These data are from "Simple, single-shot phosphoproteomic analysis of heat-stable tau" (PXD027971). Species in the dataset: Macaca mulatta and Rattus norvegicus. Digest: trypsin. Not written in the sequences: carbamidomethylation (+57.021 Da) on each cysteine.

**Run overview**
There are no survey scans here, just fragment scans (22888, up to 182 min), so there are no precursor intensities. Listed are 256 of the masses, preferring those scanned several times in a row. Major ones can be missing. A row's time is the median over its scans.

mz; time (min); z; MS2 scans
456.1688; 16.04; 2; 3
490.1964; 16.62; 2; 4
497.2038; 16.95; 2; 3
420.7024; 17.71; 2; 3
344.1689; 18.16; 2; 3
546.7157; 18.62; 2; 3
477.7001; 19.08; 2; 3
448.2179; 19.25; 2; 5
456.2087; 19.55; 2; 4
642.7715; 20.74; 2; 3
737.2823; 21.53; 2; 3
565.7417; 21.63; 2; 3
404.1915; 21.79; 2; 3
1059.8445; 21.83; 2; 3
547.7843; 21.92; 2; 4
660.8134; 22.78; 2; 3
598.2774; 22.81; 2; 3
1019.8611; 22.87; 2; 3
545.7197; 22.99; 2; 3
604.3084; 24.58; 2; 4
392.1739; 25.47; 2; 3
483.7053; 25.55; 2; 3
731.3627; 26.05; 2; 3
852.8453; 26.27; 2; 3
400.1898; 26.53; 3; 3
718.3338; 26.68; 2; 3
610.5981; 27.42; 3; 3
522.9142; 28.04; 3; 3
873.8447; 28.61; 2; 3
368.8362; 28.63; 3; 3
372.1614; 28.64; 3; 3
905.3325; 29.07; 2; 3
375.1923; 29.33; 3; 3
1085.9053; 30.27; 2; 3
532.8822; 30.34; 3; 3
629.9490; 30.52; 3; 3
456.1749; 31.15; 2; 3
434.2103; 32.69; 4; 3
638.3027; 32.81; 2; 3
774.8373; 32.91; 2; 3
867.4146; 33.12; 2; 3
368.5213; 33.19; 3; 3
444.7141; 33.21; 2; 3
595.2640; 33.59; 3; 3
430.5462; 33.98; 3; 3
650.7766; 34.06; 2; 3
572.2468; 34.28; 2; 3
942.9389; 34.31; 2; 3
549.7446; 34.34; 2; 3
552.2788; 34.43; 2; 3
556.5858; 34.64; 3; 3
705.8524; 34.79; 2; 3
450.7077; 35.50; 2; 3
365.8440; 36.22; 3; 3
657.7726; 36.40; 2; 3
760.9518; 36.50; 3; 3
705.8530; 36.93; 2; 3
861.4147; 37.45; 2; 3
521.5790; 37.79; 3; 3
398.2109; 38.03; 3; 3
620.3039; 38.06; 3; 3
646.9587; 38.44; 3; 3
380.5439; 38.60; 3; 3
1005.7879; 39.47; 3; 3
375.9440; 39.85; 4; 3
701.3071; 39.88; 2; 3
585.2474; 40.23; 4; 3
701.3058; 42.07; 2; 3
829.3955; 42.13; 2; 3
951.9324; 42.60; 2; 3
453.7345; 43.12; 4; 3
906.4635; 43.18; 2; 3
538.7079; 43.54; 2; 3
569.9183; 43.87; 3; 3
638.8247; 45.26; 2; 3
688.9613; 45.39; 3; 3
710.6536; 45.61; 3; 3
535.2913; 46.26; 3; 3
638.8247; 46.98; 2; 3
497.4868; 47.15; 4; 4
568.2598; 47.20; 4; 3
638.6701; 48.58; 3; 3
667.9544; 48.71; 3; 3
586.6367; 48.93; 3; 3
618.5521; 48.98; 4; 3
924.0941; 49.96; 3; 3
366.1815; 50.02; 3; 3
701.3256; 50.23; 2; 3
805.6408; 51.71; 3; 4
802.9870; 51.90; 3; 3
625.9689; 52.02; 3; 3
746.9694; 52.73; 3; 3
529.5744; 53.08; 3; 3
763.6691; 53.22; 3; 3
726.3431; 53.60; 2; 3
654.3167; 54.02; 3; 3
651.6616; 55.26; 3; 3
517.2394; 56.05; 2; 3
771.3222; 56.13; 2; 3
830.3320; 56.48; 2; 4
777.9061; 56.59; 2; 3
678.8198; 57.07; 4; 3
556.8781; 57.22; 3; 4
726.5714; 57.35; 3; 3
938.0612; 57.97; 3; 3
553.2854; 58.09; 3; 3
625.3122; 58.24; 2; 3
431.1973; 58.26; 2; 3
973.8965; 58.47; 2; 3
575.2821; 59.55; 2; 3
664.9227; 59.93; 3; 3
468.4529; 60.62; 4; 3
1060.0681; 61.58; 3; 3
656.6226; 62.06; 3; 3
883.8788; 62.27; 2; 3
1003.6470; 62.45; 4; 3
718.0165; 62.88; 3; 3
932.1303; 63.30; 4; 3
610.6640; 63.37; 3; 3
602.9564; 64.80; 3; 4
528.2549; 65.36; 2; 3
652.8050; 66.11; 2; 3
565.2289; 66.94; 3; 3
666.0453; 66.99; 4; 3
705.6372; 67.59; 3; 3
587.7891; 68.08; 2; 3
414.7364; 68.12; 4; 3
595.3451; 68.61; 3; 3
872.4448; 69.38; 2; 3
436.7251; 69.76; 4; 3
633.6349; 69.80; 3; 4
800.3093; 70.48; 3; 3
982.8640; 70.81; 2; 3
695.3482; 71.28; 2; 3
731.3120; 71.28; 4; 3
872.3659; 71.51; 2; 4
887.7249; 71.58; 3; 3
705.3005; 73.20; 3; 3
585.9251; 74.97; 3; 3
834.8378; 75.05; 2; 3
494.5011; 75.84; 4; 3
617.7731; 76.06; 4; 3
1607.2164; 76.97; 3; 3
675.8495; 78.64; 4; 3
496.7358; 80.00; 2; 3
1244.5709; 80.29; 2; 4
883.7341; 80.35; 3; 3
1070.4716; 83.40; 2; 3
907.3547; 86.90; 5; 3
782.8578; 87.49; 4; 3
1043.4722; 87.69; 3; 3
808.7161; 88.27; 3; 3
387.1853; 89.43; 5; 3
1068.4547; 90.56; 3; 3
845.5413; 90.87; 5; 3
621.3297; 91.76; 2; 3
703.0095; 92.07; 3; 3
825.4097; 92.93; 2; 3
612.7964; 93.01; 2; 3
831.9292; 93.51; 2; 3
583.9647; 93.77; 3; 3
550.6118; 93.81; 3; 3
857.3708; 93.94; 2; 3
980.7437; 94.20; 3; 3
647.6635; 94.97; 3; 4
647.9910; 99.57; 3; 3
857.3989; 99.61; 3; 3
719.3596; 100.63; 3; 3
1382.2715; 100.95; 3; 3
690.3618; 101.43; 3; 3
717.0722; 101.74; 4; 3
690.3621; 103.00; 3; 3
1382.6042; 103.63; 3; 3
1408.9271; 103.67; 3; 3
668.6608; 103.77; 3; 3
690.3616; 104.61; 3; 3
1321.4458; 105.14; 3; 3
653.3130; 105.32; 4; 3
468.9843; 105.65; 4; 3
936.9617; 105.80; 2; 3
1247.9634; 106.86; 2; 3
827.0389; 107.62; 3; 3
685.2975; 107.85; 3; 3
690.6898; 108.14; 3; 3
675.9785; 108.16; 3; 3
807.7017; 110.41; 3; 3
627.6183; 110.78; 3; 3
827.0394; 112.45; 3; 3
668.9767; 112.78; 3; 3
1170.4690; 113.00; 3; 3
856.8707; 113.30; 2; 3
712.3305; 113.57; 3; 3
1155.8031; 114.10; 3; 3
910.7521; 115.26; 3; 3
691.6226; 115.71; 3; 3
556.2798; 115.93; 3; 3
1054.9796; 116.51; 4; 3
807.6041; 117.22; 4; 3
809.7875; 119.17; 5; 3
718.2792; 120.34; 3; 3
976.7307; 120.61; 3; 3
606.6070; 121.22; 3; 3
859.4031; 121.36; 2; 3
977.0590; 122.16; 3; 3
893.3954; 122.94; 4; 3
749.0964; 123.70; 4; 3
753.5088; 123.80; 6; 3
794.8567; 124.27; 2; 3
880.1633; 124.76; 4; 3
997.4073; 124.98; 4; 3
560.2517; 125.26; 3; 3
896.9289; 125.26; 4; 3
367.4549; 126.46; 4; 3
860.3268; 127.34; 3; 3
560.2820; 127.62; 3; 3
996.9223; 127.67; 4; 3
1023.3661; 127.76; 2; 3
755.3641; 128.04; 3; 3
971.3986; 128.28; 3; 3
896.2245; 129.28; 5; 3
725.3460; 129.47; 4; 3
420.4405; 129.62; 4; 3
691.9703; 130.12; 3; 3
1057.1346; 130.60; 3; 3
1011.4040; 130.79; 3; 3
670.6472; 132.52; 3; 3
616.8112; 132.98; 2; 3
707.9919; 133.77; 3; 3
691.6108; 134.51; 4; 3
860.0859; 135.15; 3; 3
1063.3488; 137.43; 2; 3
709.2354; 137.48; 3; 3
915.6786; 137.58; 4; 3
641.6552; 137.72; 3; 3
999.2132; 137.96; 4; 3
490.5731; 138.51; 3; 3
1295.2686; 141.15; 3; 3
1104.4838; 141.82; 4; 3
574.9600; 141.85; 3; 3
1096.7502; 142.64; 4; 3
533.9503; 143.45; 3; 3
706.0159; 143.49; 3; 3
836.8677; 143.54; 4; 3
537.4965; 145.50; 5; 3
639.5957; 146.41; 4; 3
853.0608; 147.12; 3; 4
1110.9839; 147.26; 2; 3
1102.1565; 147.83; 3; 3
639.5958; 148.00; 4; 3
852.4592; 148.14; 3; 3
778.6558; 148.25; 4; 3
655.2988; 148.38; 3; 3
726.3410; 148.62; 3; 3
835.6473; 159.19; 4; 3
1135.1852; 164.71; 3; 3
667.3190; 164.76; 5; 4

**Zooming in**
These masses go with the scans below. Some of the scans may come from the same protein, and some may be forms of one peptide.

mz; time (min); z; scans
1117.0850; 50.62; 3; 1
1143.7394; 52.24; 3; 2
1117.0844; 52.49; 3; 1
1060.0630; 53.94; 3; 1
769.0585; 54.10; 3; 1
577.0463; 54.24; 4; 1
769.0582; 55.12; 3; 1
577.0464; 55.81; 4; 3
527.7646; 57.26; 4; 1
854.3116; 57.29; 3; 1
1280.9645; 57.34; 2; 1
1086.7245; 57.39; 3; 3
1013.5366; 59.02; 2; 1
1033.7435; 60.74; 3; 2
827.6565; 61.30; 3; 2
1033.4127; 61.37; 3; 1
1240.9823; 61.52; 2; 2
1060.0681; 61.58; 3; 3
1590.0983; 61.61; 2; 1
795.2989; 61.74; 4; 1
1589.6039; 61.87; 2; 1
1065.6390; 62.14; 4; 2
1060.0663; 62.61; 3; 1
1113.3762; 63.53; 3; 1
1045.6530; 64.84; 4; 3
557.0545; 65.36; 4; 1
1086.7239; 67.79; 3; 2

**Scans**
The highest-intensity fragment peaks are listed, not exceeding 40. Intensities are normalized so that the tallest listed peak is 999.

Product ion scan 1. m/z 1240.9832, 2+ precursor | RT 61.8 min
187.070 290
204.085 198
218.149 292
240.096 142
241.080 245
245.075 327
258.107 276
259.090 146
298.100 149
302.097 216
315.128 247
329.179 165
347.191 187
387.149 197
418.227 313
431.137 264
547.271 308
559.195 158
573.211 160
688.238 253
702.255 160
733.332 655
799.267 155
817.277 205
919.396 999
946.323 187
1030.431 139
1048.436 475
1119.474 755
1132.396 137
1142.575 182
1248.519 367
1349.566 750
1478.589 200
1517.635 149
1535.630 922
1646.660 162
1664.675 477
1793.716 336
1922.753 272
Matched peaks: y2 = 218.149; y3 = 347.191; y4 = 418.227; y5 = 547.271; y7 = 733.332; y9 = 919.396; y10 = 1048.436; y11 = 1119.474; y12 = 1248.519; y13 = 1349.566; y14 = 1478.589; y15 = 1535.630; y16 = 1664.675; y17 = 1793.716; y18 = 1922.753; b2 = 245.075; b3 = 302.097; b4 = 431.137; b5 = 559.195; b6 = 688.238; b7 = 817.277; b8 = 946.323; b10 = 1132.396; y3-18 = 329.179; y10-18 = 1030.431; y16-18 = 1646.660; b7-18 = 799.267; internal-EG = 187.070; internal-EQ-18 = 240.096; internal-EE-18 = 241.080; internal-EQ = 258.107; internal-EE = 259.090; internal-GEQ = 315.128; internal-EQE = 387.149
Call: DEGEQEEEGETEAEGEGEEAEAK - 99%

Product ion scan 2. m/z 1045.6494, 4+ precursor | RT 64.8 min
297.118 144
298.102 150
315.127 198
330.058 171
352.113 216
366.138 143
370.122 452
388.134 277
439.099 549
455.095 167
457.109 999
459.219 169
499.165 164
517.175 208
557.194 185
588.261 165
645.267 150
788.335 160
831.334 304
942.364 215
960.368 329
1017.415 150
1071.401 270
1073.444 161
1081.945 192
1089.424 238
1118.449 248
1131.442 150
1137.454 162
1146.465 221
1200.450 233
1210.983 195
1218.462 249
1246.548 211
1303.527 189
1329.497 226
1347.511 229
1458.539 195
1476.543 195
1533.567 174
Matched peaks: y5 = 557.194; b3 = 388.134; b4 = 517.175; b7 = 831.334; b8 = 960.368; b9 = 1089.424; b10 = 1218.462; b11 = 1347.511; b12 = 1476.543; b13 = 1533.567; y5-98 = 459.219; y6-98 = 588.261; y8-98 = 788.335; y11-98 = 1118.449; y12-98 = 1246.548; y19-98(2+) = 1017.415; y20-98(2+) = 1081.945; y21-98(2+) = 1146.465; y22-98(2+) = 1210.983; y24-98(2+) = 1303.527; b3-18 = 370.122; b4-18 = 499.165; b8-18 = 942.364; b9-18 = 1071.401; b10-18 = 1200.450; b11-18 = 1329.497; b12-18 = 1458.539; internal-EGQ-18 = 297.118; internal-EGQ = 315.127
Call: EEEEGEKEEEEEGQEEEEEEDEGVKSDQAEEGGS[Phospho]EK - 99%

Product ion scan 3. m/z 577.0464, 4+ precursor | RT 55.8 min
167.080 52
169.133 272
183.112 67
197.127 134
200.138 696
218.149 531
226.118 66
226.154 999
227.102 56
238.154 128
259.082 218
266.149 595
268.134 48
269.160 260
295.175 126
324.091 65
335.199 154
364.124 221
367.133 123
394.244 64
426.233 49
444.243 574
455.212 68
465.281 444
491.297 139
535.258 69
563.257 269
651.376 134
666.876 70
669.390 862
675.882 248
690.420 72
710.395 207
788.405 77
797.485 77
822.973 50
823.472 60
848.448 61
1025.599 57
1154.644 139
Matched peaks: y2 = 218.149; y4 = 444.243; y6 = 669.390; y6(2+) = 335.199; y7 = 797.485; y9 = 1025.599; y10 = 1154.644; y12(2+) = 675.882; b2 = 200.138; b3 = 367.133; b5 = 563.257; b7 = 788.405; y4-18 = 426.233; y6-18 = 651.376; y12-18(2+) = 666.876; y13-98(2+) = 710.395; y15-98(2+) = 822.973; b2-17 = 183.112; b3-98 = 269.160; b5-98 = 465.281; b7-98 = 690.420; a5 = 535.258; internal-PV-28 = 169.133; internal-PV = 197.127; internal-PK = 226.154; internal-PE = 227.102; internal-S[Phospho]PV = 364.124; internal-PVEE = 455.212; y15-98(2+) M+1 = 823.472
Call: AKS[Phospho]PVPKS[Phospho]PVEEVKPKPEAK - 99%

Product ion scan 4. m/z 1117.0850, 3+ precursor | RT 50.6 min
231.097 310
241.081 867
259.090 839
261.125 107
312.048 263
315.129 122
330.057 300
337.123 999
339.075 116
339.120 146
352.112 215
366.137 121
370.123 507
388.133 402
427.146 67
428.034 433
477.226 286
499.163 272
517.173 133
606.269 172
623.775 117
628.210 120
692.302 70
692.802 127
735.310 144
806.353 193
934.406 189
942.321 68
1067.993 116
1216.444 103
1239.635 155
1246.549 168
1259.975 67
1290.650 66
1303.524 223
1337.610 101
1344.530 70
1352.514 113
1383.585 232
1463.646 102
Compared with scan 2, this peptide measures about 830.34 Da lighter. The peaks in common include that scan's b3 and b4. Moved by the same mass: scan 2's b9 to 259.090 (b2 here).
Matched peaks: y5 = 477.226; y6 = 606.269; y7 = 735.310; y8 = 806.353; y9 = 934.406; y11 = 1216.444; y12 = 1344.530; y22(2+) = 1259.975; y24(2+) = 1352.514; b2 = 259.090; b3 = 388.133; b4 = 517.173; y12-98 = 1246.549; y12-98(2+) = 623.775; y24-98(2+) = 1303.524; b2-18 = 241.081; b3-18 = 370.123; b4-18 = 499.163; b5-18 = 628.210; b8-18 = 942.321; a2 = 231.097; internal-EGQ = 315.129
Call: EEEEEGQEEEEEEDEGVKS[Phospho]DQAEEGGSEK - 90%

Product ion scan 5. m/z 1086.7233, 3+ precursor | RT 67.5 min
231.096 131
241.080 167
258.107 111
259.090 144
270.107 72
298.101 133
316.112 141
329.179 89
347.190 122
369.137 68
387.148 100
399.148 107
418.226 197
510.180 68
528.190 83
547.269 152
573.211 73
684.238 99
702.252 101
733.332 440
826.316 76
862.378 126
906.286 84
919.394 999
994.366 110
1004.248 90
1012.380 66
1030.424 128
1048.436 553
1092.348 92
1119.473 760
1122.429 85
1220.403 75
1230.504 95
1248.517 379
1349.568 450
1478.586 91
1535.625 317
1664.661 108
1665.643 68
Compared with scan 1, the neutral mass is about 777.20 Da heavier. Shared peaks include that scan's y7, y9, y10, y11, y12, y13, y15 and y16.
Matched peaks: y3 = 347.190; y4 = 418.226; y5 = 547.269; y7 = 733.332; y8 = 862.378; y9 = 919.394; y10 = 1048.436; y11 = 1119.473; y12 = 1248.517; y13 = 1349.568; y15 = 1535.625; y16 = 1664.661; y3-18 = 329.179; y10-18 = 1030.424; y12-18 = 1230.504; b8-18 = 1004.248; b12-98(2+) = 684.238; internal-ET = 231.096; internal-EE-18 = 241.080; internal-EQ = 258.107; internal-EE = 259.090; internal-EGE-18 = 298.101; internal-EGE = 316.112; internal-EQE-18 = 369.137; internal-EQE = 387.148
Call: EGS[Phospho]S[Phospho]EKDEGEQEEEGETEAEGEGEEAEAK - 99%

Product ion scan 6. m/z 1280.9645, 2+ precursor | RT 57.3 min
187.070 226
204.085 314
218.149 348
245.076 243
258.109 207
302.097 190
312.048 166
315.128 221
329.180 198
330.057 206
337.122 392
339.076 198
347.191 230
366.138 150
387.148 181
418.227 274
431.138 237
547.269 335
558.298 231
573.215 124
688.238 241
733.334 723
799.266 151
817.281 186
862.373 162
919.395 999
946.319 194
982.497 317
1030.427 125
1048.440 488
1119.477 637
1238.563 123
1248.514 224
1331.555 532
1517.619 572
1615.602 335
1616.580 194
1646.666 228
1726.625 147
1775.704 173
Against scan 1, this peptide measures about 79.96 Da heavier. Recurring here: that scan's y3, y4, y5, y7, y9, y10, y11 and y12. Shifted by that mass: scan 1's y15 to 1615.602.
Matched peaks: y2 = 218.149; y3 = 347.191; y4 = 418.227; y5 = 547.269; y7 = 733.334; y8 = 862.373; y9 = 919.395; y10 = 1048.440; y11 = 1119.477; y12 = 1248.514; y15 = 1615.602; b2 = 245.076; b3 = 302.097; b4 = 431.138; b6 = 688.238; b7 = 817.281; b8 = 946.319; y3-18 = 329.180; y10-18 = 1030.427; y13-98 = 1331.555; y15-98 = 1517.619; y16-98 = 1646.666; y16-18 = 1726.625; y17-98 = 1775.704; b7-18 = 799.266; internal-EG = 187.070; internal-EQ = 258.109; internal-GEQ = 315.128; internal-EQE = 387.148
Call: DEGEQEEEGET[Phospho]EAEGEGEEAEAK - 99%

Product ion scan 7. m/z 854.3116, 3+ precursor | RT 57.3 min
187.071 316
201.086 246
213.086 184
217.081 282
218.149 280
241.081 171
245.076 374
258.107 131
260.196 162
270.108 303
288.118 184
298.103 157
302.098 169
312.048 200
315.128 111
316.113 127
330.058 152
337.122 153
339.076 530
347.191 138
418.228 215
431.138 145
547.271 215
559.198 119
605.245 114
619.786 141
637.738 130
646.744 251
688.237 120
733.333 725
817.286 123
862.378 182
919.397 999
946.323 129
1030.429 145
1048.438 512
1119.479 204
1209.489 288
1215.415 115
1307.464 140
Same neutral mass as scan 6, at another charge and at about the same time. Recurring here: that scan's y3, y4, y5, y7, y8, y9, y10 and y11.
Matched peaks: y2 = 218.149; y3 = 347.191; y4 = 418.228; y5 = 547.271; y7 = 733.333; y8 = 862.378; y9 = 919.397; y10 = 1048.438; y11 = 1119.479; b2 = 245.076; b3 = 302.098; b4 = 431.138; b5 = 559.198; b6 = 688.237; b7 = 817.286; b8 = 946.323; y10-18 = 1030.429; b11-98 = 1215.415; a2 = 217.081; internal-EG = 187.071; internal-EA = 201.086; internal-EQ = 258.107; internal-EGE-18 = 298.103; internal-GEQ = 315.128; internal-EGE = 316.113
Call: DEGEQEEEGET[Phospho]EAEGEGEEAEAK - 99%

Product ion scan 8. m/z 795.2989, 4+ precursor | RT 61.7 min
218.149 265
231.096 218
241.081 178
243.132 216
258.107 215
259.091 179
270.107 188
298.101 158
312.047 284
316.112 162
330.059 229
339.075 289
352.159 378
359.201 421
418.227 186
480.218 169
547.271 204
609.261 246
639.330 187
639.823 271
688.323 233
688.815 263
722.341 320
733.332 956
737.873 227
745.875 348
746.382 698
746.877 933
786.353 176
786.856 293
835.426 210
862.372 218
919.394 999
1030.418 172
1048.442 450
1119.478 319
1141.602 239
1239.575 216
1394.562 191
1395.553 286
Matched peaks: y2 = 218.149; y4 = 418.227; y5 = 547.271; y7 = 733.332; y8 = 862.372; y9 = 919.394; y10 = 1048.442; y11 = 1119.478; y10-18 = 1030.418; internal-AEG = 258.107; internal-EGE-18 = 298.101; internal-EGE = 316.112
Call: EGSS[Phospho]EKDEGEQEEEGETEAEGEGEEAEAK - 45% or EGS[Phospho]SEKDEGEQEEEGETEAEGEGEEAEAK - 40%
The site of the modification is ambiguous.

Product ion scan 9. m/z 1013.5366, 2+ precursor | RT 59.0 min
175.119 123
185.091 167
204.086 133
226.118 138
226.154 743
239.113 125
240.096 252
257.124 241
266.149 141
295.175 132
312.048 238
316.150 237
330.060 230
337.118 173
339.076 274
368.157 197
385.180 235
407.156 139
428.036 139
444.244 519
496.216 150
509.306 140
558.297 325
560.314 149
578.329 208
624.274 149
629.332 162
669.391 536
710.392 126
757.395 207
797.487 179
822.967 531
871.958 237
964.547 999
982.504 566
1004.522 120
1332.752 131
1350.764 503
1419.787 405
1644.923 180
Against scan 3, the neutral mass is about 279.10 Da lighter. Recurring here: that scan's y4, y6 and y7. Moved by the same mass: that scan's b7 to 509.306 (b5 here).
Matched peaks: y4 = 444.244; y6 = 669.391; y7 = 797.487; y12 = 1350.764; y15(2+) = 871.958; b2 = 185.091; b5 = 509.306; y12-18 = 1332.752; y13-98 = 1419.787; y13-98(2+) = 710.392; y15-98 = 1644.923; y15-98(2+) = 822.967; b3-18 = 266.149; b6-98 = 578.329; p-98(2+) = 964.547; p-18(2+) = 1004.522; internal-PK = 226.154
Call: SPVPKS[Phospho]PVEEVKPKPEAK - 90%

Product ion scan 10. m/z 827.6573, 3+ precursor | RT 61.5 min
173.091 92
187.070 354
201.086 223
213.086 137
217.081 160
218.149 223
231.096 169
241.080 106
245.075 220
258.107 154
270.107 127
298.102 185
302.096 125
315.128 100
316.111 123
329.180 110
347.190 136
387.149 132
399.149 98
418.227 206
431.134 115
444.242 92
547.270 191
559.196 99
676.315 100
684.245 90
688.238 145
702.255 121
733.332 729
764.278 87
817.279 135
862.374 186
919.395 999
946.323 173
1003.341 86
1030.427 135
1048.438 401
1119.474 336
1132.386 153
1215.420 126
Same neutral mass as scan 1, in a different charge state and at about the same time. Recurring here: scan 1's y2, y3, y4, y5, y7, y9, y10 and y11.
Matched peaks: y2 = 218.149; y3 = 347.190; y4 = 418.227; y5 = 547.270; y6 = 676.315; y7 = 733.332; y8 = 862.374; y9 = 919.395; y10 = 1048.438; y11 = 1119.474; b2 = 245.075; b3 = 302.096; b4 = 431.134; b5 = 559.196; b6 = 688.238; b7 = 817.279; b8 = 946.323; b9 = 1003.341; b10 = 1132.386; y3-18 = 329.180; y10-18 = 1030.427; b11-18 = 1215.420; a2 = 217.081; internal-EA-28 = 173.091; internal-EG = 187.070; internal-EA = 201.086; internal-ET-18 = 213.086; internal-ET = 231.096; internal-EQ = 258.107; internal-EGE-18 = 298.102; internal-GEQ = 315.128; internal-EGE = 316.111; internal-EQE = 387.149
Call: DEGEQEEEGETEAEGEGEEAEAK - 99%

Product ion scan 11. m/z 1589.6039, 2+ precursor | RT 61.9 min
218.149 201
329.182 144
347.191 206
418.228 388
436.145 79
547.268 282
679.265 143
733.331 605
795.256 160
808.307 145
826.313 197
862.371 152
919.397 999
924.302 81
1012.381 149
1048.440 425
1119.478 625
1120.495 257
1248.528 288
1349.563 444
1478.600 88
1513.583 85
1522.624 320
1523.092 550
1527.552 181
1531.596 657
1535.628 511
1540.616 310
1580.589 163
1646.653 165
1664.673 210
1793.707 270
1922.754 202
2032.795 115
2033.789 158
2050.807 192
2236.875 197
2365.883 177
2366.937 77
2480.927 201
Compared with scan 5, the neutral mass is about 79.95 Da lighter. The peaks in common include scan 5's y8, y9, y10, y11, y12, y13, y15 and y16.
Matched peaks: y2 = 218.149; y3 = 347.191; y4 = 418.228; y5 = 547.268; y7 = 733.331; y8 = 862.371; y9 = 919.397; y10 = 1048.440; y11 = 1119.478; y12 = 1248.528; y13 = 1349.563; y14 = 1478.600; y15 = 1535.628; y16 = 1664.673; y17 = 1793.707; y18 = 1922.754; y19 = 2050.807; y21 = 2236.875; y23 = 2480.927; y3-18 = 329.182; y16-18 = 1646.653; y19-17 = 2033.789; b7-18 = 795.256; b8-18 = 924.302; p-98(2+) = 1540.616; p-18(2+) = 1580.589
Call: EGSS[Phospho]EKDEGEQEEEGETEAEGEGEEAEAK - 55% or EGS[Phospho]SEKDEGEQEEEGETEAEGEGEEAEAK - 45%
The site of the modification is ambiguous.

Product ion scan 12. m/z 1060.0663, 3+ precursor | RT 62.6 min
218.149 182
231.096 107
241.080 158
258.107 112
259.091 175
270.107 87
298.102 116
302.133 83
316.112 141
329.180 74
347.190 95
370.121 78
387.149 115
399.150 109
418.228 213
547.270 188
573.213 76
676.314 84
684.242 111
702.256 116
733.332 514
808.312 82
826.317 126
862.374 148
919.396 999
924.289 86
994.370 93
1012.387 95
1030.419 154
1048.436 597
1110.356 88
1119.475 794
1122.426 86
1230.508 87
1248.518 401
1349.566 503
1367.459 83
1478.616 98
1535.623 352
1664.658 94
Relative to scan 5, this peptide measures about 79.97 Da lighter. Shared peaks include that scan's y8, y9, y10, y11, y12, y13, y15 and y16.
Matched peaks: y2 = 218.149; y3 = 347.190; y4 = 418.228; y5 = 547.270; y6 = 676.314; y7 = 733.332; y8 = 862.374; y9 = 919.396; y10 = 1048.436; y11 = 1119.475; y12 = 1248.518; y13 = 1349.566; y14 = 1478.616; y15 = 1535.623; y16 = 1664.658; y3-18 = 329.180; y10-18 = 1030.419; y12-18 = 1230.508; b8-18 = 924.289; b10-18 = 1110.356; b12-18 = 1367.459; internal-ET = 231.096; internal-EE-18 = 241.080; internal-EQ = 258.107; internal-EE = 259.091; internal-EGE-18 = 298.102; internal-TEA = 302.133; internal-EGE = 316.112; internal-EQE = 387.149
Call: EGSS[Phospho]EKDEGEQEEEGETEAEGEGEEAEAK - 50% or EGS[Phospho]SEKDEGEQEEEGETEAEGEGEEAEAK - 45%
The site of the modification is ambiguous.

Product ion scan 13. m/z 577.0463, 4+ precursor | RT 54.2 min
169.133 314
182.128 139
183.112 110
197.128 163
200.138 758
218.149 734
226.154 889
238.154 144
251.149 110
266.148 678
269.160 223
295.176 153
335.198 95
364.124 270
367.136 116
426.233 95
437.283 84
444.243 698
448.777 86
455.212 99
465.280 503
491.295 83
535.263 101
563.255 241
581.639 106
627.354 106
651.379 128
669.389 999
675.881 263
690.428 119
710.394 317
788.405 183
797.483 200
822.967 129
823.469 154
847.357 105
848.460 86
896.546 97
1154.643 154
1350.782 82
Same precursor as scan 3, but 2 min earlier. The peaks in common include scan 3's b7, y2, y4, y6, y6(2+), y7, y10 and y12(2+).
Matched peaks: y2 = 218.149; y4 = 444.243; y6 = 669.389; y6(2+) = 335.198; y7 = 797.483; y8 = 896.546; y8(2+) = 448.777; y10 = 1154.643; y11(2+) = 627.354; y12(2+) = 675.881; y15(3+) = 581.639; b2 = 200.138; b3 = 367.136; b5 = 563.255; b7 = 788.405; y4-18 = 426.233; y6-18 = 651.379; y13-98(2+) = 710.394; y15-98(2+) = 822.967; b2-18 = 182.128; b2-17 = 183.112; b3-98 = 269.160; b5-98 = 465.280; b7-98 = 690.428; a5 = 535.263; internal-PV-28 = 169.133; internal-PV = 197.128; internal-PK = 226.154; internal-S[Phospho]PV = 364.124; internal-PVEE = 455.212; y15-98(2+) M+1 = 823.469
Call: AKS[Phospho]PVPKS[Phospho]PVEEVKPKPEAK - 99%

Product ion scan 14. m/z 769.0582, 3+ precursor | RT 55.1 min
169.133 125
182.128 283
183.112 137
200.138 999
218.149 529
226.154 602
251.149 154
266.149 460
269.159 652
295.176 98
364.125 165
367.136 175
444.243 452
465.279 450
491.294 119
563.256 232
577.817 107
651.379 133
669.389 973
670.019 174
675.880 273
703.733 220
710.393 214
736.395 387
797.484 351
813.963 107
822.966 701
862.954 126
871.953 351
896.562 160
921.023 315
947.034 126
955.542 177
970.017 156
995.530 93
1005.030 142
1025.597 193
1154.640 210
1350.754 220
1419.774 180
Same neutral mass as scan 13, at another charge. The peaks in common include scan 13's b3, b5, y2, y4, y6, y7, y10 and y12(2+).
Matched peaks: y2 = 218.149; y4 = 444.243; y6 = 669.389; y7 = 797.484; y9 = 1025.597; y10 = 1154.640; y10(2+) = 577.817; y12 = 1350.754; y12(2+) = 675.880; y15(2+) = 871.953; y17(2+) = 970.017; b2 = 200.138; b3 = 367.136; b5 = 563.256; y6-18 = 651.379; y13-98 = 1419.774; y13-98(2+) = 710.393; y15-98(2+) = 822.966; y15-18(2+) = 862.954; y17-98(2+) = 921.023; b2-18 = 182.128; b2-17 = 183.112; b3-98 = 269.159; b5-98 = 465.279; p-98(3+) = 736.395; internal-PK = 226.154; internal-S[Phospho]PV = 364.125
Call: AKS[Phospho]PVPKS[Phospho]PVEEVKPKPEAK - 99%

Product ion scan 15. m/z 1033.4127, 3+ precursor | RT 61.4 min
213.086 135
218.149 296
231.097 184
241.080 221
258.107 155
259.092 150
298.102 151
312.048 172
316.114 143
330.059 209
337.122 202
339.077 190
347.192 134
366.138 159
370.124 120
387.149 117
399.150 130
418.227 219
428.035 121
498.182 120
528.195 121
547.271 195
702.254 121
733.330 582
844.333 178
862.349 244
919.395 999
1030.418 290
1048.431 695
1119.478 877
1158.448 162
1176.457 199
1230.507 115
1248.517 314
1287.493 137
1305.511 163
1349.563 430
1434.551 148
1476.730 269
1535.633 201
Compared with scan 5, this peptide measures about 159.93 Da lighter. Shared peaks include that scan's y5, y7, y9, y10, y11, y12, y13 and y15.
Matched peaks: y2 = 218.149; y3 = 347.192; y4 = 418.227; y5 = 547.271; y7 = 733.330; y9 = 919.395; y10 = 1048.431; y11 = 1119.478; y12 = 1248.517; y13 = 1349.563; y15 = 1535.633; b8 = 862.349; b11 = 1176.457; b12 = 1305.511; b13 = 1434.551; y10-18 = 1030.418; y12-18 = 1230.507; b8-18 = 844.333; b11-18 = 1158.448; b12-18 = 1287.493; internal-ET-18 = 213.086; internal-ET = 231.097; internal-EE-18 = 241.080; internal-EQ = 258.107; internal-EE = 259.092; internal-EGE-18 = 298.102; internal-EGE = 316.114; internal-EQE = 387.149
Call: EGSSEKDEGEQEEEGETEAEGEGEEAEAK - 99%

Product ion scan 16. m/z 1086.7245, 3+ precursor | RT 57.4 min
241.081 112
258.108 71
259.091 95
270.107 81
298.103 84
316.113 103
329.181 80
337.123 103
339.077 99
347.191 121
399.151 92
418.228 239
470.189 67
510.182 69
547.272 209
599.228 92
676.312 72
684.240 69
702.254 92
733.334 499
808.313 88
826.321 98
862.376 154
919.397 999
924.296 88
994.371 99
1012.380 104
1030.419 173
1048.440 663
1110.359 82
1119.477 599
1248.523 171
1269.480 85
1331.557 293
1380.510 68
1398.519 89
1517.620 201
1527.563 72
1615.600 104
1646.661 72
Matched peaks: y3 = 347.191; y4 = 418.228; y5 = 547.272; y6 = 676.312; y7 = 733.334; y8 = 862.376; y9 = 919.397; y10 = 1048.440; y11 = 1119.477; y12 = 1248.523; y3-18 = 329.181; y13-18 = 1331.557; y15-18 = 1517.620; y16-18 = 1646.661; b8-98 = 924.296; b10-98 = 1110.359; b12-98(2+) = 684.240; internal-EE-18 = 241.081; internal-EQ = 258.108; internal-EE = 259.091; internal-EGE-18 = 298.103; internal-EGE = 316.113
Call: EGS[Phospho]S[Phospho]EKDEGEQEEEGETEAEGEGEEAEAK - 30% or EGSS[Phospho]EKDEGEQEEEGET[Phospho]EAEGEGEEAEAK - 30% or EGS[Phospho]SEKDEGEQEEEGET[Phospho]EAEGEGEEAEAK - 30%
The site of the modification is ambiguous.

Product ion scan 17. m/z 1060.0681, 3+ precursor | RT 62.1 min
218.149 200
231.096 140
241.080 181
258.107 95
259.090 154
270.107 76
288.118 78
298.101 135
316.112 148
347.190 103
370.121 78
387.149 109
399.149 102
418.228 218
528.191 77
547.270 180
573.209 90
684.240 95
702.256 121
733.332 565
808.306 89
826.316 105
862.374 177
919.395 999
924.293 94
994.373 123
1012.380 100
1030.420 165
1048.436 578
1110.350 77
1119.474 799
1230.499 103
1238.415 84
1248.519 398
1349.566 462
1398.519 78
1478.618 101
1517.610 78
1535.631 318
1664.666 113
Against scan 5, this peptide measures about 79.97 Da lighter. Recurring here: that scan's y8, y9, y10, y11, y12, y13, y15 and y16.
Matched peaks: y2 = 218.149; y3 = 347.190; y4 = 418.228; y5 = 547.270; y7 = 733.332; y8 = 862.374; y9 = 919.395; y10 = 1048.436; y11 = 1119.474; y12 = 1248.519; y13 = 1349.566; y15 = 1535.631; y16 = 1664.666; y10-18 = 1030.420; y12-18 = 1230.499; y15-18 = 1517.610; b8-18 = 924.293; b10-18 = 1110.350; b11-18 = 1238.415; internal-ET = 231.096; internal-EE-18 = 241.080; internal-EQ = 258.107; internal-EE = 259.090; internal-GET-18 = 270.107; internal-GET = 288.118; internal-EGE-18 = 298.101; internal-EGE = 316.112; internal-EQE = 387.149
Call: EGSS[Phospho]EKDEGEQEEEGETEAEGEGEEAEAK - 50% or EGS[Phospho]SEKDEGEQEEEGETEAEGEGEEAEAK - 45%
The site of the modification is ambiguous.

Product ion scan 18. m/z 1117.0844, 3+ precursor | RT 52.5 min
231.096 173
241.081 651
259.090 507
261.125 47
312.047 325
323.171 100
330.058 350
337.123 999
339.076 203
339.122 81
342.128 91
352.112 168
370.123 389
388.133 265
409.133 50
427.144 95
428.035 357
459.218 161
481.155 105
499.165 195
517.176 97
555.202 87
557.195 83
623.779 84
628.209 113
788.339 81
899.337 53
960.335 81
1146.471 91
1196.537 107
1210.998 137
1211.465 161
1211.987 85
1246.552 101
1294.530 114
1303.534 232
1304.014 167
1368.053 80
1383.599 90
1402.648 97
The same precursor as scan 4, but 2 min later. A modification may sit on another residue here, which would move the fragments between the two sites. Shared peaks include that scan's b2, b3 and b4.
Matched peaks: y5 = 557.195; b2 = 259.090; b3 = 388.133; b4 = 517.176; b8 = 960.335; y5-98 = 459.218; y8-98 = 788.339; y12-98 = 1246.552; y12-98(2+) = 623.779; y14-98 = 1402.648; y21-98(2+) = 1146.471; y24-98(2+) = 1303.534; y25-98(2+) = 1368.053; b2-18 = 241.081; b3-18 = 370.123; b4-18 = 499.165; b5-18 = 628.209; a2 = 231.096
Call: EEEEEGQEEEEEEDEGVKSDQAEEGGS[Phospho]EK - 90%

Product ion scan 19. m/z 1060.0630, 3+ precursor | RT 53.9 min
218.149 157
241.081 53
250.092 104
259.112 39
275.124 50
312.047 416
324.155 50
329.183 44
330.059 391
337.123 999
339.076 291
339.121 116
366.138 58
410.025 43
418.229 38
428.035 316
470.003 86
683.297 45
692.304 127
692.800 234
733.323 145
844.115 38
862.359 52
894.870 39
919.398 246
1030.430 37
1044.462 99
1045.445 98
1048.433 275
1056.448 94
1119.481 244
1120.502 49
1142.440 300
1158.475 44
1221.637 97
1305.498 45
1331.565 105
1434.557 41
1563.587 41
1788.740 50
Against scan 5, this peptide measures about 79.98 Da lighter. The peaks in common include scan 5's y4, y7, y9, y10 and y11.
Matched peaks: y2 = 218.149; y4 = 418.229; y7 = 733.323; y9 = 919.398; y10 = 1048.433; y11 = 1119.481; b8 = 862.359; b12 = 1305.498; b13 = 1434.557; b14 = 1563.587; y3-18 = 329.183; y10-18 = 1030.430; y13-98 = 1331.565; b11-18 = 1158.475
Call: EGSSEKDEGEQEEEGET[Phospho]EAEGEGEEAEAK - 90%

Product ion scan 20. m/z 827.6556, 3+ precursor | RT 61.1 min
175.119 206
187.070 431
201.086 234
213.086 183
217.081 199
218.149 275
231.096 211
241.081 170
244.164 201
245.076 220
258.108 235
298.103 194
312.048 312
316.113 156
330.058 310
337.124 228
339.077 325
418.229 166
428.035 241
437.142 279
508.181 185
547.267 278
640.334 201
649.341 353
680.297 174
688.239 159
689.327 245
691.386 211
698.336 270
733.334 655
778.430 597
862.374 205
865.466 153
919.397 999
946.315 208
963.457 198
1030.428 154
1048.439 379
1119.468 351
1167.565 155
The same precursor as scan 10 and at about the same time. Shared peaks include that scan's y2, y4, y5, y7, y8, y9, y10 and y11.
Matched peaks: y2 = 218.149; y4 = 418.229; y5 = 547.267; y7 = 733.334; y8 = 862.374; y9 = 919.397; y10 = 1048.439; y11 = 1119.468; b2 = 245.076; b6 = 688.239; b8 = 946.315; y10-18 = 1030.428; a2 = 217.081; internal-AEG = 258.108; internal-EGE-18 = 298.103; internal-EGE = 316.113
Call: DEGEQEEEGETEAEGEGEEAEAK - 99%

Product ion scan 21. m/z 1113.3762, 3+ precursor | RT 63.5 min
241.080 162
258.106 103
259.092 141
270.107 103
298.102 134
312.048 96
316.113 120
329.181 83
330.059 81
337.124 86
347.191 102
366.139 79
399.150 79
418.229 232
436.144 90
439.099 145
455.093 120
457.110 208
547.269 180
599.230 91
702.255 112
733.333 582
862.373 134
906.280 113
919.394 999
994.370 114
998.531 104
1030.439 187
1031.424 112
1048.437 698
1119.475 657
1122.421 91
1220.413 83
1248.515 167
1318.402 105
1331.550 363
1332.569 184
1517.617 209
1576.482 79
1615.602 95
Relative to scan 5, this peptide measures about 79.96 Da heavier. Shared peaks include scan 5's y4, y5, y7, y8, y9, y10, y11 and y12. Shifted by that mass: scan 5's y15 to 1615.602.
Matched peaks: y3 = 347.191; y4 = 418.229; y5 = 547.269; y7 = 733.333; y8 = 862.373; y9 = 919.394; y10 = 1048.437; y11 = 1119.475; y12 = 1248.515; y15 = 1615.602; y3-18 = 329.181; y13-98 = 1331.550; y15-98 = 1517.617; internal-EE-18 = 241.080; internal-EQ = 258.106; internal-EE = 259.092; internal-EGE-18 = 298.102; internal-EGE = 316.113
Call: EGS[Phospho]S[Phospho]EKDEGEQEEEGET[Phospho]EAEGEGEEAEAK - 60%

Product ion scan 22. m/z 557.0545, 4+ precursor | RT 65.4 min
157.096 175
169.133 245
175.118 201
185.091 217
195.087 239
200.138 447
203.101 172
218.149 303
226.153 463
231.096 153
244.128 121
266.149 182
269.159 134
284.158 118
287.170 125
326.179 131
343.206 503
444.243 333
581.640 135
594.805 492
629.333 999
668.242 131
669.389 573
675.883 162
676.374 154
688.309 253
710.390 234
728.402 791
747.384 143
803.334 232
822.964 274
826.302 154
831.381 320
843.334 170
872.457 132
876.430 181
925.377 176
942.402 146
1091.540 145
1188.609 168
Relative to scan 14, this peptide measures about 79.96 Da lighter. Recurring here: that scan's b2, y2, y4, y6 and y12(2+). Shifted by that mass: that scan's b3 to 287.170.
Matched peaks: y2 = 218.149; y4 = 444.243; y6 = 669.389; y12(2+) = 675.883; y15(3+) = 581.640; b2 = 200.138; b3 = 287.170; y13-98(2+) = 710.390; y15-98(2+) = 822.964; b3-18 = 269.159; internal-SPV-18 = 266.149; internal-SPV = 284.158
Call: AKSPVPKS[Phospho]PVEEVKPKPEAK - 90%
Probable co-eluting peptide: AWGNNQDGVVASQPAR/3 at m/z 557.27, with y1 = 175.118; y3 = 343.206; y6 = 629.333; y7 = 728.402; b8 = 843.334; b9 = 942.402

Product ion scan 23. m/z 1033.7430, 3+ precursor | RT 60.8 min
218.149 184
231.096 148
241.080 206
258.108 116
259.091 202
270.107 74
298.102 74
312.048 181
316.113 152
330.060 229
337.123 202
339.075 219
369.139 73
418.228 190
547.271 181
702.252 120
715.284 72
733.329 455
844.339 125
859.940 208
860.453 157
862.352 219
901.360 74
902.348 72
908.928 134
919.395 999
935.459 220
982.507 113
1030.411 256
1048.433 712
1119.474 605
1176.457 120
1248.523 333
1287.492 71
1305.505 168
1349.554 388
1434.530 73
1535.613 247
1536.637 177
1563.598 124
Matched peaks: y2 = 218.149; y4 = 418.228; y5 = 547.271; y7 = 733.329; y9 = 919.395; y10 = 1048.433; y11 = 1119.474; y12 = 1248.523; y13 = 1349.554; y15 = 1535.613; b8 = 862.352; b11 = 1176.457; b12 = 1305.505; b13 = 1434.530; b14 = 1563.598; b7-18 = 715.284; b8-18 = 844.339; b9-18 = 901.360; b9-17 = 902.348; b10-18 = 1030.411; b12-18 = 1287.492; internal-ET = 231.096; internal-EE-18 = 241.080; internal-EQ = 258.108; internal-EE = 259.091; internal-EGE-18 = 298.102; internal-EGE = 316.113
Call: EGSSEKDEGEQEEEGETEAEGEGEEAEAK isolated at M+1 - 99%

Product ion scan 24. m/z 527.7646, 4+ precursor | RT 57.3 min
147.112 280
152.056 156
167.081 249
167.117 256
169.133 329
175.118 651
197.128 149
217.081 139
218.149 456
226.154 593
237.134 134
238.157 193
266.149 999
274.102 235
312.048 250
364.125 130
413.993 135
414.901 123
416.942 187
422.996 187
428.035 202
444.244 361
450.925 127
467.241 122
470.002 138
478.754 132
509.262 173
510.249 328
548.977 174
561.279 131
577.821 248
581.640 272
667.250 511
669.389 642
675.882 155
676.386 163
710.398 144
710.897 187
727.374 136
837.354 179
Matched peaks: y1 = 147.112; y2 = 218.149; y4 = 444.244; y6 = 669.389; y10(2+) = 577.821; y12(2+) = 675.882; y12(3+) = 450.925; y15(3+) = 581.640; b3 = 364.125; y13-98(2+) = 710.398; b2-98 = 167.081; b3-98 = 266.149; y12(2+) M+1 = 676.386; y13-98(2+) M+1 = 710.897
Call: S[Phospho]PVPKS[Phospho]PVEEVKPKPEAK isolated at M+2 - 99%

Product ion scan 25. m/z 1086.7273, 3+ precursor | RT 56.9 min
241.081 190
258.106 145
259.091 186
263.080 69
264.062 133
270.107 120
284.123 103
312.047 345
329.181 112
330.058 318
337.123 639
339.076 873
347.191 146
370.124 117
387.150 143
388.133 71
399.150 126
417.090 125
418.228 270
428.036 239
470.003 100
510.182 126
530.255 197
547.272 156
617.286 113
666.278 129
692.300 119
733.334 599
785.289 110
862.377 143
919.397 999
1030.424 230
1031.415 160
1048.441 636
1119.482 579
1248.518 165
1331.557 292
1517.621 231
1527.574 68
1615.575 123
Matched peaks: y3 = 347.191; y4 = 418.228; y5 = 547.272; y7 = 733.334; y8 = 862.377; y9 = 919.397; y10 = 1048.441; y11 = 1119.482; y12 = 1248.518; y3-18 = 329.181; y10-18 = 1030.424; y10-17 = 1031.415; y13-98 = 1331.557; y13-98(2+) = 666.278; y15-98 = 1517.621; internal-EE-18 = 241.081; internal-EQ = 258.106; internal-EE = 259.091; internal-EEE-18 = 370.124; internal-EQE = 387.150; internal-EEE = 388.133
Call: EGSS[Phospho]EKDEGEQEEEGET[Phospho]EAEGEGEEAEAK - 40% or EGS[Phospho]SEKDEGEQEEEGET[Phospho]EAEGEGEEAEAK - 40% or EGS[Phospho]S[Phospho]EKDEGEQEEEGETEAEGEGEEAEAK - 10%
The site of the modification is ambiguous.

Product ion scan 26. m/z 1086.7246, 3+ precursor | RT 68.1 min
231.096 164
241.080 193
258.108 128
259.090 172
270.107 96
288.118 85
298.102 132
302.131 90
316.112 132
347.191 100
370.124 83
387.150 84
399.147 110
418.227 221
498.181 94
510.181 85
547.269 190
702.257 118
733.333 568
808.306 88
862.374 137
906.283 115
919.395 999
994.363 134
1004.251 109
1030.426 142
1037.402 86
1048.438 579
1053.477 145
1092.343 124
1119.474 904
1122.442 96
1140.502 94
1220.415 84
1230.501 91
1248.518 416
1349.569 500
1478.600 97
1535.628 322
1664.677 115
The same precursor as scan 5. Shared peaks include that scan's y8, y9, y10, y11, y12, y13, y15 and y16.
Matched peaks: y3 = 347.191; y4 = 418.227; y5 = 547.269; y7 = 733.333; y8 = 862.374; y9 = 919.395; y10 = 1048.438; y11 = 1119.474; y12 = 1248.518; y13 = 1349.569; y14 = 1478.600; y15 = 1535.628; y16 = 1664.677; y10-18 = 1030.426; y12-18 = 1230.501; b8-18 = 1004.251; internal-ET = 231.096; internal-EE-18 = 241.080; internal-EQ = 258.108; internal-EE = 259.090; internal-GET-18 = 270.107; internal-GET = 288.118; internal-EGE-18 = 298.102; internal-TEA = 302.131; internal-EGE = 316.112; internal-EQE = 387.150
Call: EGS[Phospho]S[Phospho]EKDEGEQEEEGETEAEGEGEEAEAK - 90%

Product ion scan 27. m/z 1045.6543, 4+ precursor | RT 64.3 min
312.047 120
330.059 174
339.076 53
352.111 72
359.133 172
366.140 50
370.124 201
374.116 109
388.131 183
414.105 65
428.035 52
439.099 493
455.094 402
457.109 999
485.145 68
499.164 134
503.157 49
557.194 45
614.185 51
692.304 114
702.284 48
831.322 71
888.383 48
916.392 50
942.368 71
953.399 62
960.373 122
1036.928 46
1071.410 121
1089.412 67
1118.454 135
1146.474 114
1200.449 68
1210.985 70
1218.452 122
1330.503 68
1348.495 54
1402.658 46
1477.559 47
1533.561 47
Same precursor as scan 2. Shared peaks include scan 2's b3, b7, b8, b9, b10, b13 and y5.
Matched peaks: y5 = 557.194; b3 = 388.131; b7 = 831.322; b8 = 960.373; b9 = 1089.412; b10 = 1218.452; b13 = 1533.561; y9-98 = 916.392; y11-98 = 1118.454; y17-98(2+) = 888.383; y22-98(2+) = 1210.985; b3-18 = 370.124; b4-18 = 499.164; b8-18 = 942.368; b9-18 = 1071.410; b10-18 = 1200.449; internal-EED = 374.116; internal-EEED = 503.157
Call: EEEEGEKEEEEEGQEEEEEEDEGVKSDQAEEGGS[Phospho]EK - 90%

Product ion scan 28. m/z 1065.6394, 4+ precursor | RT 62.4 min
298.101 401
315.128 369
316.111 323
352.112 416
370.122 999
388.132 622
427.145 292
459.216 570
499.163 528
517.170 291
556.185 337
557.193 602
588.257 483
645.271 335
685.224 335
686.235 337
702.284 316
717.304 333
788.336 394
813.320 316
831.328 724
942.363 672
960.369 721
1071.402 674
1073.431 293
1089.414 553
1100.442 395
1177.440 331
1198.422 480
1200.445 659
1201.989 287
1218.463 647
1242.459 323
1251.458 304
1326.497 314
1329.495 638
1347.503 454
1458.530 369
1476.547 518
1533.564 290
Compared with scan 27, this peptide measures about 79.94 Da heavier. Shared peaks include scan 27's b3, b7, b8, b9, b10, b13 and y5.
Matched peaks: y5 = 557.193; y6 = 686.235; b3 = 388.132; b4 = 517.170; b7 = 831.328; b8 = 960.369; b9 = 1089.414; b10 = 1218.463; b11 = 1347.503; b12 = 1476.547; b13 = 1533.564; y5-98 = 459.216; y6-98 = 588.257; y7-98 = 717.304; y8-98 = 788.336; y11-98 = 1198.422; y12-98 = 1326.497; b3-18 = 370.122; b4-18 = 499.163; b5-18 = 556.185; b6-18 = 685.224; b7-18 = 813.320; b8-18 = 942.363; b9-18 = 1071.402; b10-18 = 1200.445; b11-18 = 1329.495; b12-18 = 1458.530; internal-EEG-18 = 298.101; internal-EGQ = 315.128; internal-EEG = 316.111
Call: EEEEGEKEEEEEGQEEEEEEDEGVKS[Phospho]DQAEEGGS[Phospho]EK - 90%

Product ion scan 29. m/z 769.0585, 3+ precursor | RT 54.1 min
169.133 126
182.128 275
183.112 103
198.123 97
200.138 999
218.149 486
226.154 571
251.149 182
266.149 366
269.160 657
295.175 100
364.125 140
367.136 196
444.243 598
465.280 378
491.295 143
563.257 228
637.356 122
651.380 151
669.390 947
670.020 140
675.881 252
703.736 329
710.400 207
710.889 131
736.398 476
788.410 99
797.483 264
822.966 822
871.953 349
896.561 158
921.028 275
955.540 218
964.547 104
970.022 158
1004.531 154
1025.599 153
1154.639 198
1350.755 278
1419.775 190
Same precursor as scan 14. Shared peaks include scan 14's y6, y7, y9, y10, y12, y12(2+), y15(2+) and y17(2+).
Matched peaks: y2 = 218.149; y4 = 444.243; y6 = 669.390; y7 = 797.483; y9 = 1025.599; y10 = 1154.639; y12 = 1350.755; y12(2+) = 675.881; y15(2+) = 871.953; y17(2+) = 970.022; b2 = 200.138; b3 = 367.136; b5 = 563.257; b7 = 788.410; y6-18 = 651.380; y13-98 = 1419.775; y15-98(2+) = 822.966; y17-98(2+) = 921.028; y18-98(2+) = 1004.531; b2-18 = 182.128; b2-17 = 183.112; b3-98 = 269.160; b5-98 = 465.280; p-98(3+) = 736.398; internal-PK = 226.154; internal-S[Phospho]PV = 364.125
Call: AKS[Phospho]PVPKS[Phospho]PVEEVKPKPEAK - 99%

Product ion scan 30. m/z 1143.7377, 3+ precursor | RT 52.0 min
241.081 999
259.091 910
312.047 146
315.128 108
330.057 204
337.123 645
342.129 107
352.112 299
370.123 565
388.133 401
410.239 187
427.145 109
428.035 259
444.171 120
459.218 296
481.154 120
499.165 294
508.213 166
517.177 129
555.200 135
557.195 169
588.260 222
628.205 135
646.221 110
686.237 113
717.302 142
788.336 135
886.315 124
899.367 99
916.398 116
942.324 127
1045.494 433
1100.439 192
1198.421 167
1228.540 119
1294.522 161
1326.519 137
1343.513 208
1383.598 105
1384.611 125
Compared with scan 4, this peptide measures about 79.96 Da heavier. The peaks in common include scan 4's b2, b3 and b4. Moved by the same mass: scan 4's y5 to 557.195, y6 to 686.237, y8 to 886.315.
Matched peaks: y5 = 557.195; y6 = 686.237; y8 = 886.315; b2 = 259.091; b3 = 388.133; b4 = 517.177; b5 = 646.221; y5-98 = 459.218; y6-98 = 588.260; y7-98 = 717.302; y8-98 = 788.336; y9-98 = 916.398; y11-98 = 1198.421; y12-98 = 1326.519; y24-98(2+) = 1343.513; b2-18 = 241.081; b3-18 = 370.123; b4-18 = 499.165; b5-18 = 628.205; b8-18 = 942.324; internal-EGQ = 315.128; internal-EEGQ = 444.171
Call: EEEEEGQEEEEEEDEGVKS[Phospho]DQAEEGGS[Phospho]EK - 90%

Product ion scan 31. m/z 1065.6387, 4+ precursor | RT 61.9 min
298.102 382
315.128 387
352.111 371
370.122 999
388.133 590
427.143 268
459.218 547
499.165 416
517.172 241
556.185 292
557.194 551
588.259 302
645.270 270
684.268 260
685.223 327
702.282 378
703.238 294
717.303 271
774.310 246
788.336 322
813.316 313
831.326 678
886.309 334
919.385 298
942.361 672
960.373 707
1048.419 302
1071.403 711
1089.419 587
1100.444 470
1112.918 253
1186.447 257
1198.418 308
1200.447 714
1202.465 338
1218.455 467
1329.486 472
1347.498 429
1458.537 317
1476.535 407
The same precursor as scan 28. Shared peaks include that scan's b4, b7, b8, b9, b10, b11, b12 and y5.
Matched peaks: y5 = 557.194; y8 = 886.309; y30(3+) = 1186.447; b3 = 388.133; b4 = 517.172; b6 = 703.238; b7 = 831.326; b8 = 960.373; b9 = 1089.419; b10 = 1218.455; b11 = 1347.498; b12 = 1476.535; y5-98 = 459.218; y6-98 = 588.259; y7-98 = 717.303; y8-98 = 788.336; y11-98 = 1198.418; b3-18 = 370.122; b4-18 = 499.165; b5-18 = 556.185; b6-18 = 685.223; b7-18 = 813.316; b8-18 = 942.361; b9-18 = 1071.403; b10-18 = 1200.447; b11-18 = 1329.486; b12-18 = 1458.537; internal-EGQ = 315.128
Call: EEEEGEKEEEEEGQEEEEEEDEGVKS[Phospho]DQAEEGGS[Phospho]EK - 90%

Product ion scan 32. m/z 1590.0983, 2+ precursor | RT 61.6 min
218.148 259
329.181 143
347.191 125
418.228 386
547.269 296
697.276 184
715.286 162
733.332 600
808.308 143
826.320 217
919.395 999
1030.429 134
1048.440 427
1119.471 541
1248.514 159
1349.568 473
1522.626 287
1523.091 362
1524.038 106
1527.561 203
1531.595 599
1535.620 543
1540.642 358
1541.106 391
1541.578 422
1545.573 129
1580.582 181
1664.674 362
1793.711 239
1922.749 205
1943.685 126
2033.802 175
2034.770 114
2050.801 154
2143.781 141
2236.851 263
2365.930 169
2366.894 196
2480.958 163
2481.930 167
Matched peaks: y2 = 218.148; y3 = 347.191; y4 = 418.228; y5 = 547.269; y7 = 733.332; y9 = 919.395; y10 = 1048.440; y11 = 1119.471; y12 = 1248.514; y13 = 1349.568; y15 = 1535.620; y16 = 1664.674; y17 = 1793.711; y18 = 1922.749; y19 = 2050.801; y21 = 2236.851; y22 = 2365.930; y23 = 2480.958; y3-18 = 329.181; y10-18 = 1030.429; y19-17 = 2033.802; b7-98 = 715.286; b14-98 = 1545.573; p-18(2+) = 1580.582
Call: EGSS[Phospho]EKDEGEQEEEGETEAEGEGEEAEAK isolated at M+1 - 55% or EGS[Phospho]SEKDEGEQEEEGETEAEGEGEEAEAK isolated at M+1 - 45%
The site of the modification is ambiguous.

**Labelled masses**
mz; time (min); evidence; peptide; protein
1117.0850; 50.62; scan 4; EEEEEGQEEEEEEDEGVKS[Phospho]DQAEEGGSEK; Nefm
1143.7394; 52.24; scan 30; EEEEEGQEEEEEEDEGVKS[Phospho]DQAEEGGS[Phospho]EK; Nefm
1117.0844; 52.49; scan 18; EEEEEGQEEEEEEDEGVKSDQAEEGGS[Phospho]EK; Nefm
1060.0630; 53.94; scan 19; EGSSEKDEGEQEEEGET[Phospho]EAEGEGEEAEAK; Nefm
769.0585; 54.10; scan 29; AKS[Phospho]PVPKS[Phospho]PVEEVKPKPEAK; Nefm
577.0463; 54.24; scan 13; AKS[Phospho]PVPKS[Phospho]PVEEVKPKPEAK; Nefm
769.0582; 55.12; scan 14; AKS[Phospho]PVPKS[Phospho]PVEEVKPKPEAK; Nefm
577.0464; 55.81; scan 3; AKS[Phospho]PVPKS[Phospho]PVEEVKPKPEAK; Nefm
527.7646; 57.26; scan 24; S[Phospho]PVPKS[Phospho]PVEEVKPKPEAK isolated at M+2; Nefm
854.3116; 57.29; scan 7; DEGEQEEEGET[Phospho]EAEGEGEEAEAK; Nefm
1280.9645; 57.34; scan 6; DEGEQEEEGET[Phospho]EAEGEGEEAEAK; Nefm
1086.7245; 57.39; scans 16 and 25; EGSS[Phospho]EKDEGEQEEEGET[Phospho]EAEGEGEEAEAK (site uncertain); Nefm
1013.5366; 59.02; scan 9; SPVPKS[Phospho]PVEEVKPKPEAK; Nefm
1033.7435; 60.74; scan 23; EGSSEKDEGEQEEEGETEAEGEGEEAEAK isolated at M+1; Nefm
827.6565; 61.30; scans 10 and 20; DEGEQEEEGETEAEGEGEEAEAK; Nefm
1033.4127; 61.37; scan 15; EGSSEKDEGEQEEEGETEAEGEGEEAEAK; Nefm
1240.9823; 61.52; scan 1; DEGEQEEEGETEAEGEGEEAEAK; Nefm
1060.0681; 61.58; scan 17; EGSS[Phospho]EKDEGEQEEEGETEAEGEGEEAEAK (site uncertain); Nefm
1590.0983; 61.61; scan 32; EGSS[Phospho]EKDEGEQEEEGETEAEGEGEEAEAK isolated at M+1 (site uncertain); Nefm
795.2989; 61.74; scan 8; EGSS[Phospho]EKDEGEQEEEGETEAEGEGEEAEAK (site uncertain); Nefm
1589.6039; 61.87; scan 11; EGSS[Phospho]EKDEGEQEEEGETEAEGEGEEAEAK (site uncertain); Nefm
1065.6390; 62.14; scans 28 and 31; EEEEGEKEEEEEGQEEEEEEDEGVKS[Phospho]DQAEEGGS[Phospho]EK; Nefm
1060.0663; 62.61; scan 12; EGSS[Phospho]EKDEGEQEEEGETEAEGEGEEAEAK (site uncertain); Nefm
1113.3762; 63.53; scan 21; EGS[Phospho]S[Phospho]EKDEGEQEEEGET[Phospho]EAEGEGEEAEAK (uncertain); Nefm, if the peptide is right
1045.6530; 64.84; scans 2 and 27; EEEEGEKEEEEEGQEEEEEEDEGVKSDQAEEGGS[Phospho]EK; Nefm
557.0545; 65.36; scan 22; AKSPVPKS[Phospho]PVEEVKPKPEAK; Nefm
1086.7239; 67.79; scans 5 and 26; EGS[Phospho]S[Phospho]EKDEGEQEEEGETEAEGEGEEAEAK; Nefm

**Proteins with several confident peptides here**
- Scans 1, 2, 3, 4, 5, 6, 7, 8, 9, 10, 11, 12, 13, 14, 15, 16, 17, 18, 19, 20, 22, 23, 24, 25, 26, 27, 28, 29, 30, 31 and 32: 6 peptides of Neurofilament medium polypeptide (Nefm, P12839, Rattus norvegicus). These scans cover residues 512-576 and 602-621 of its 846 residues. Scan 21 may belong here too.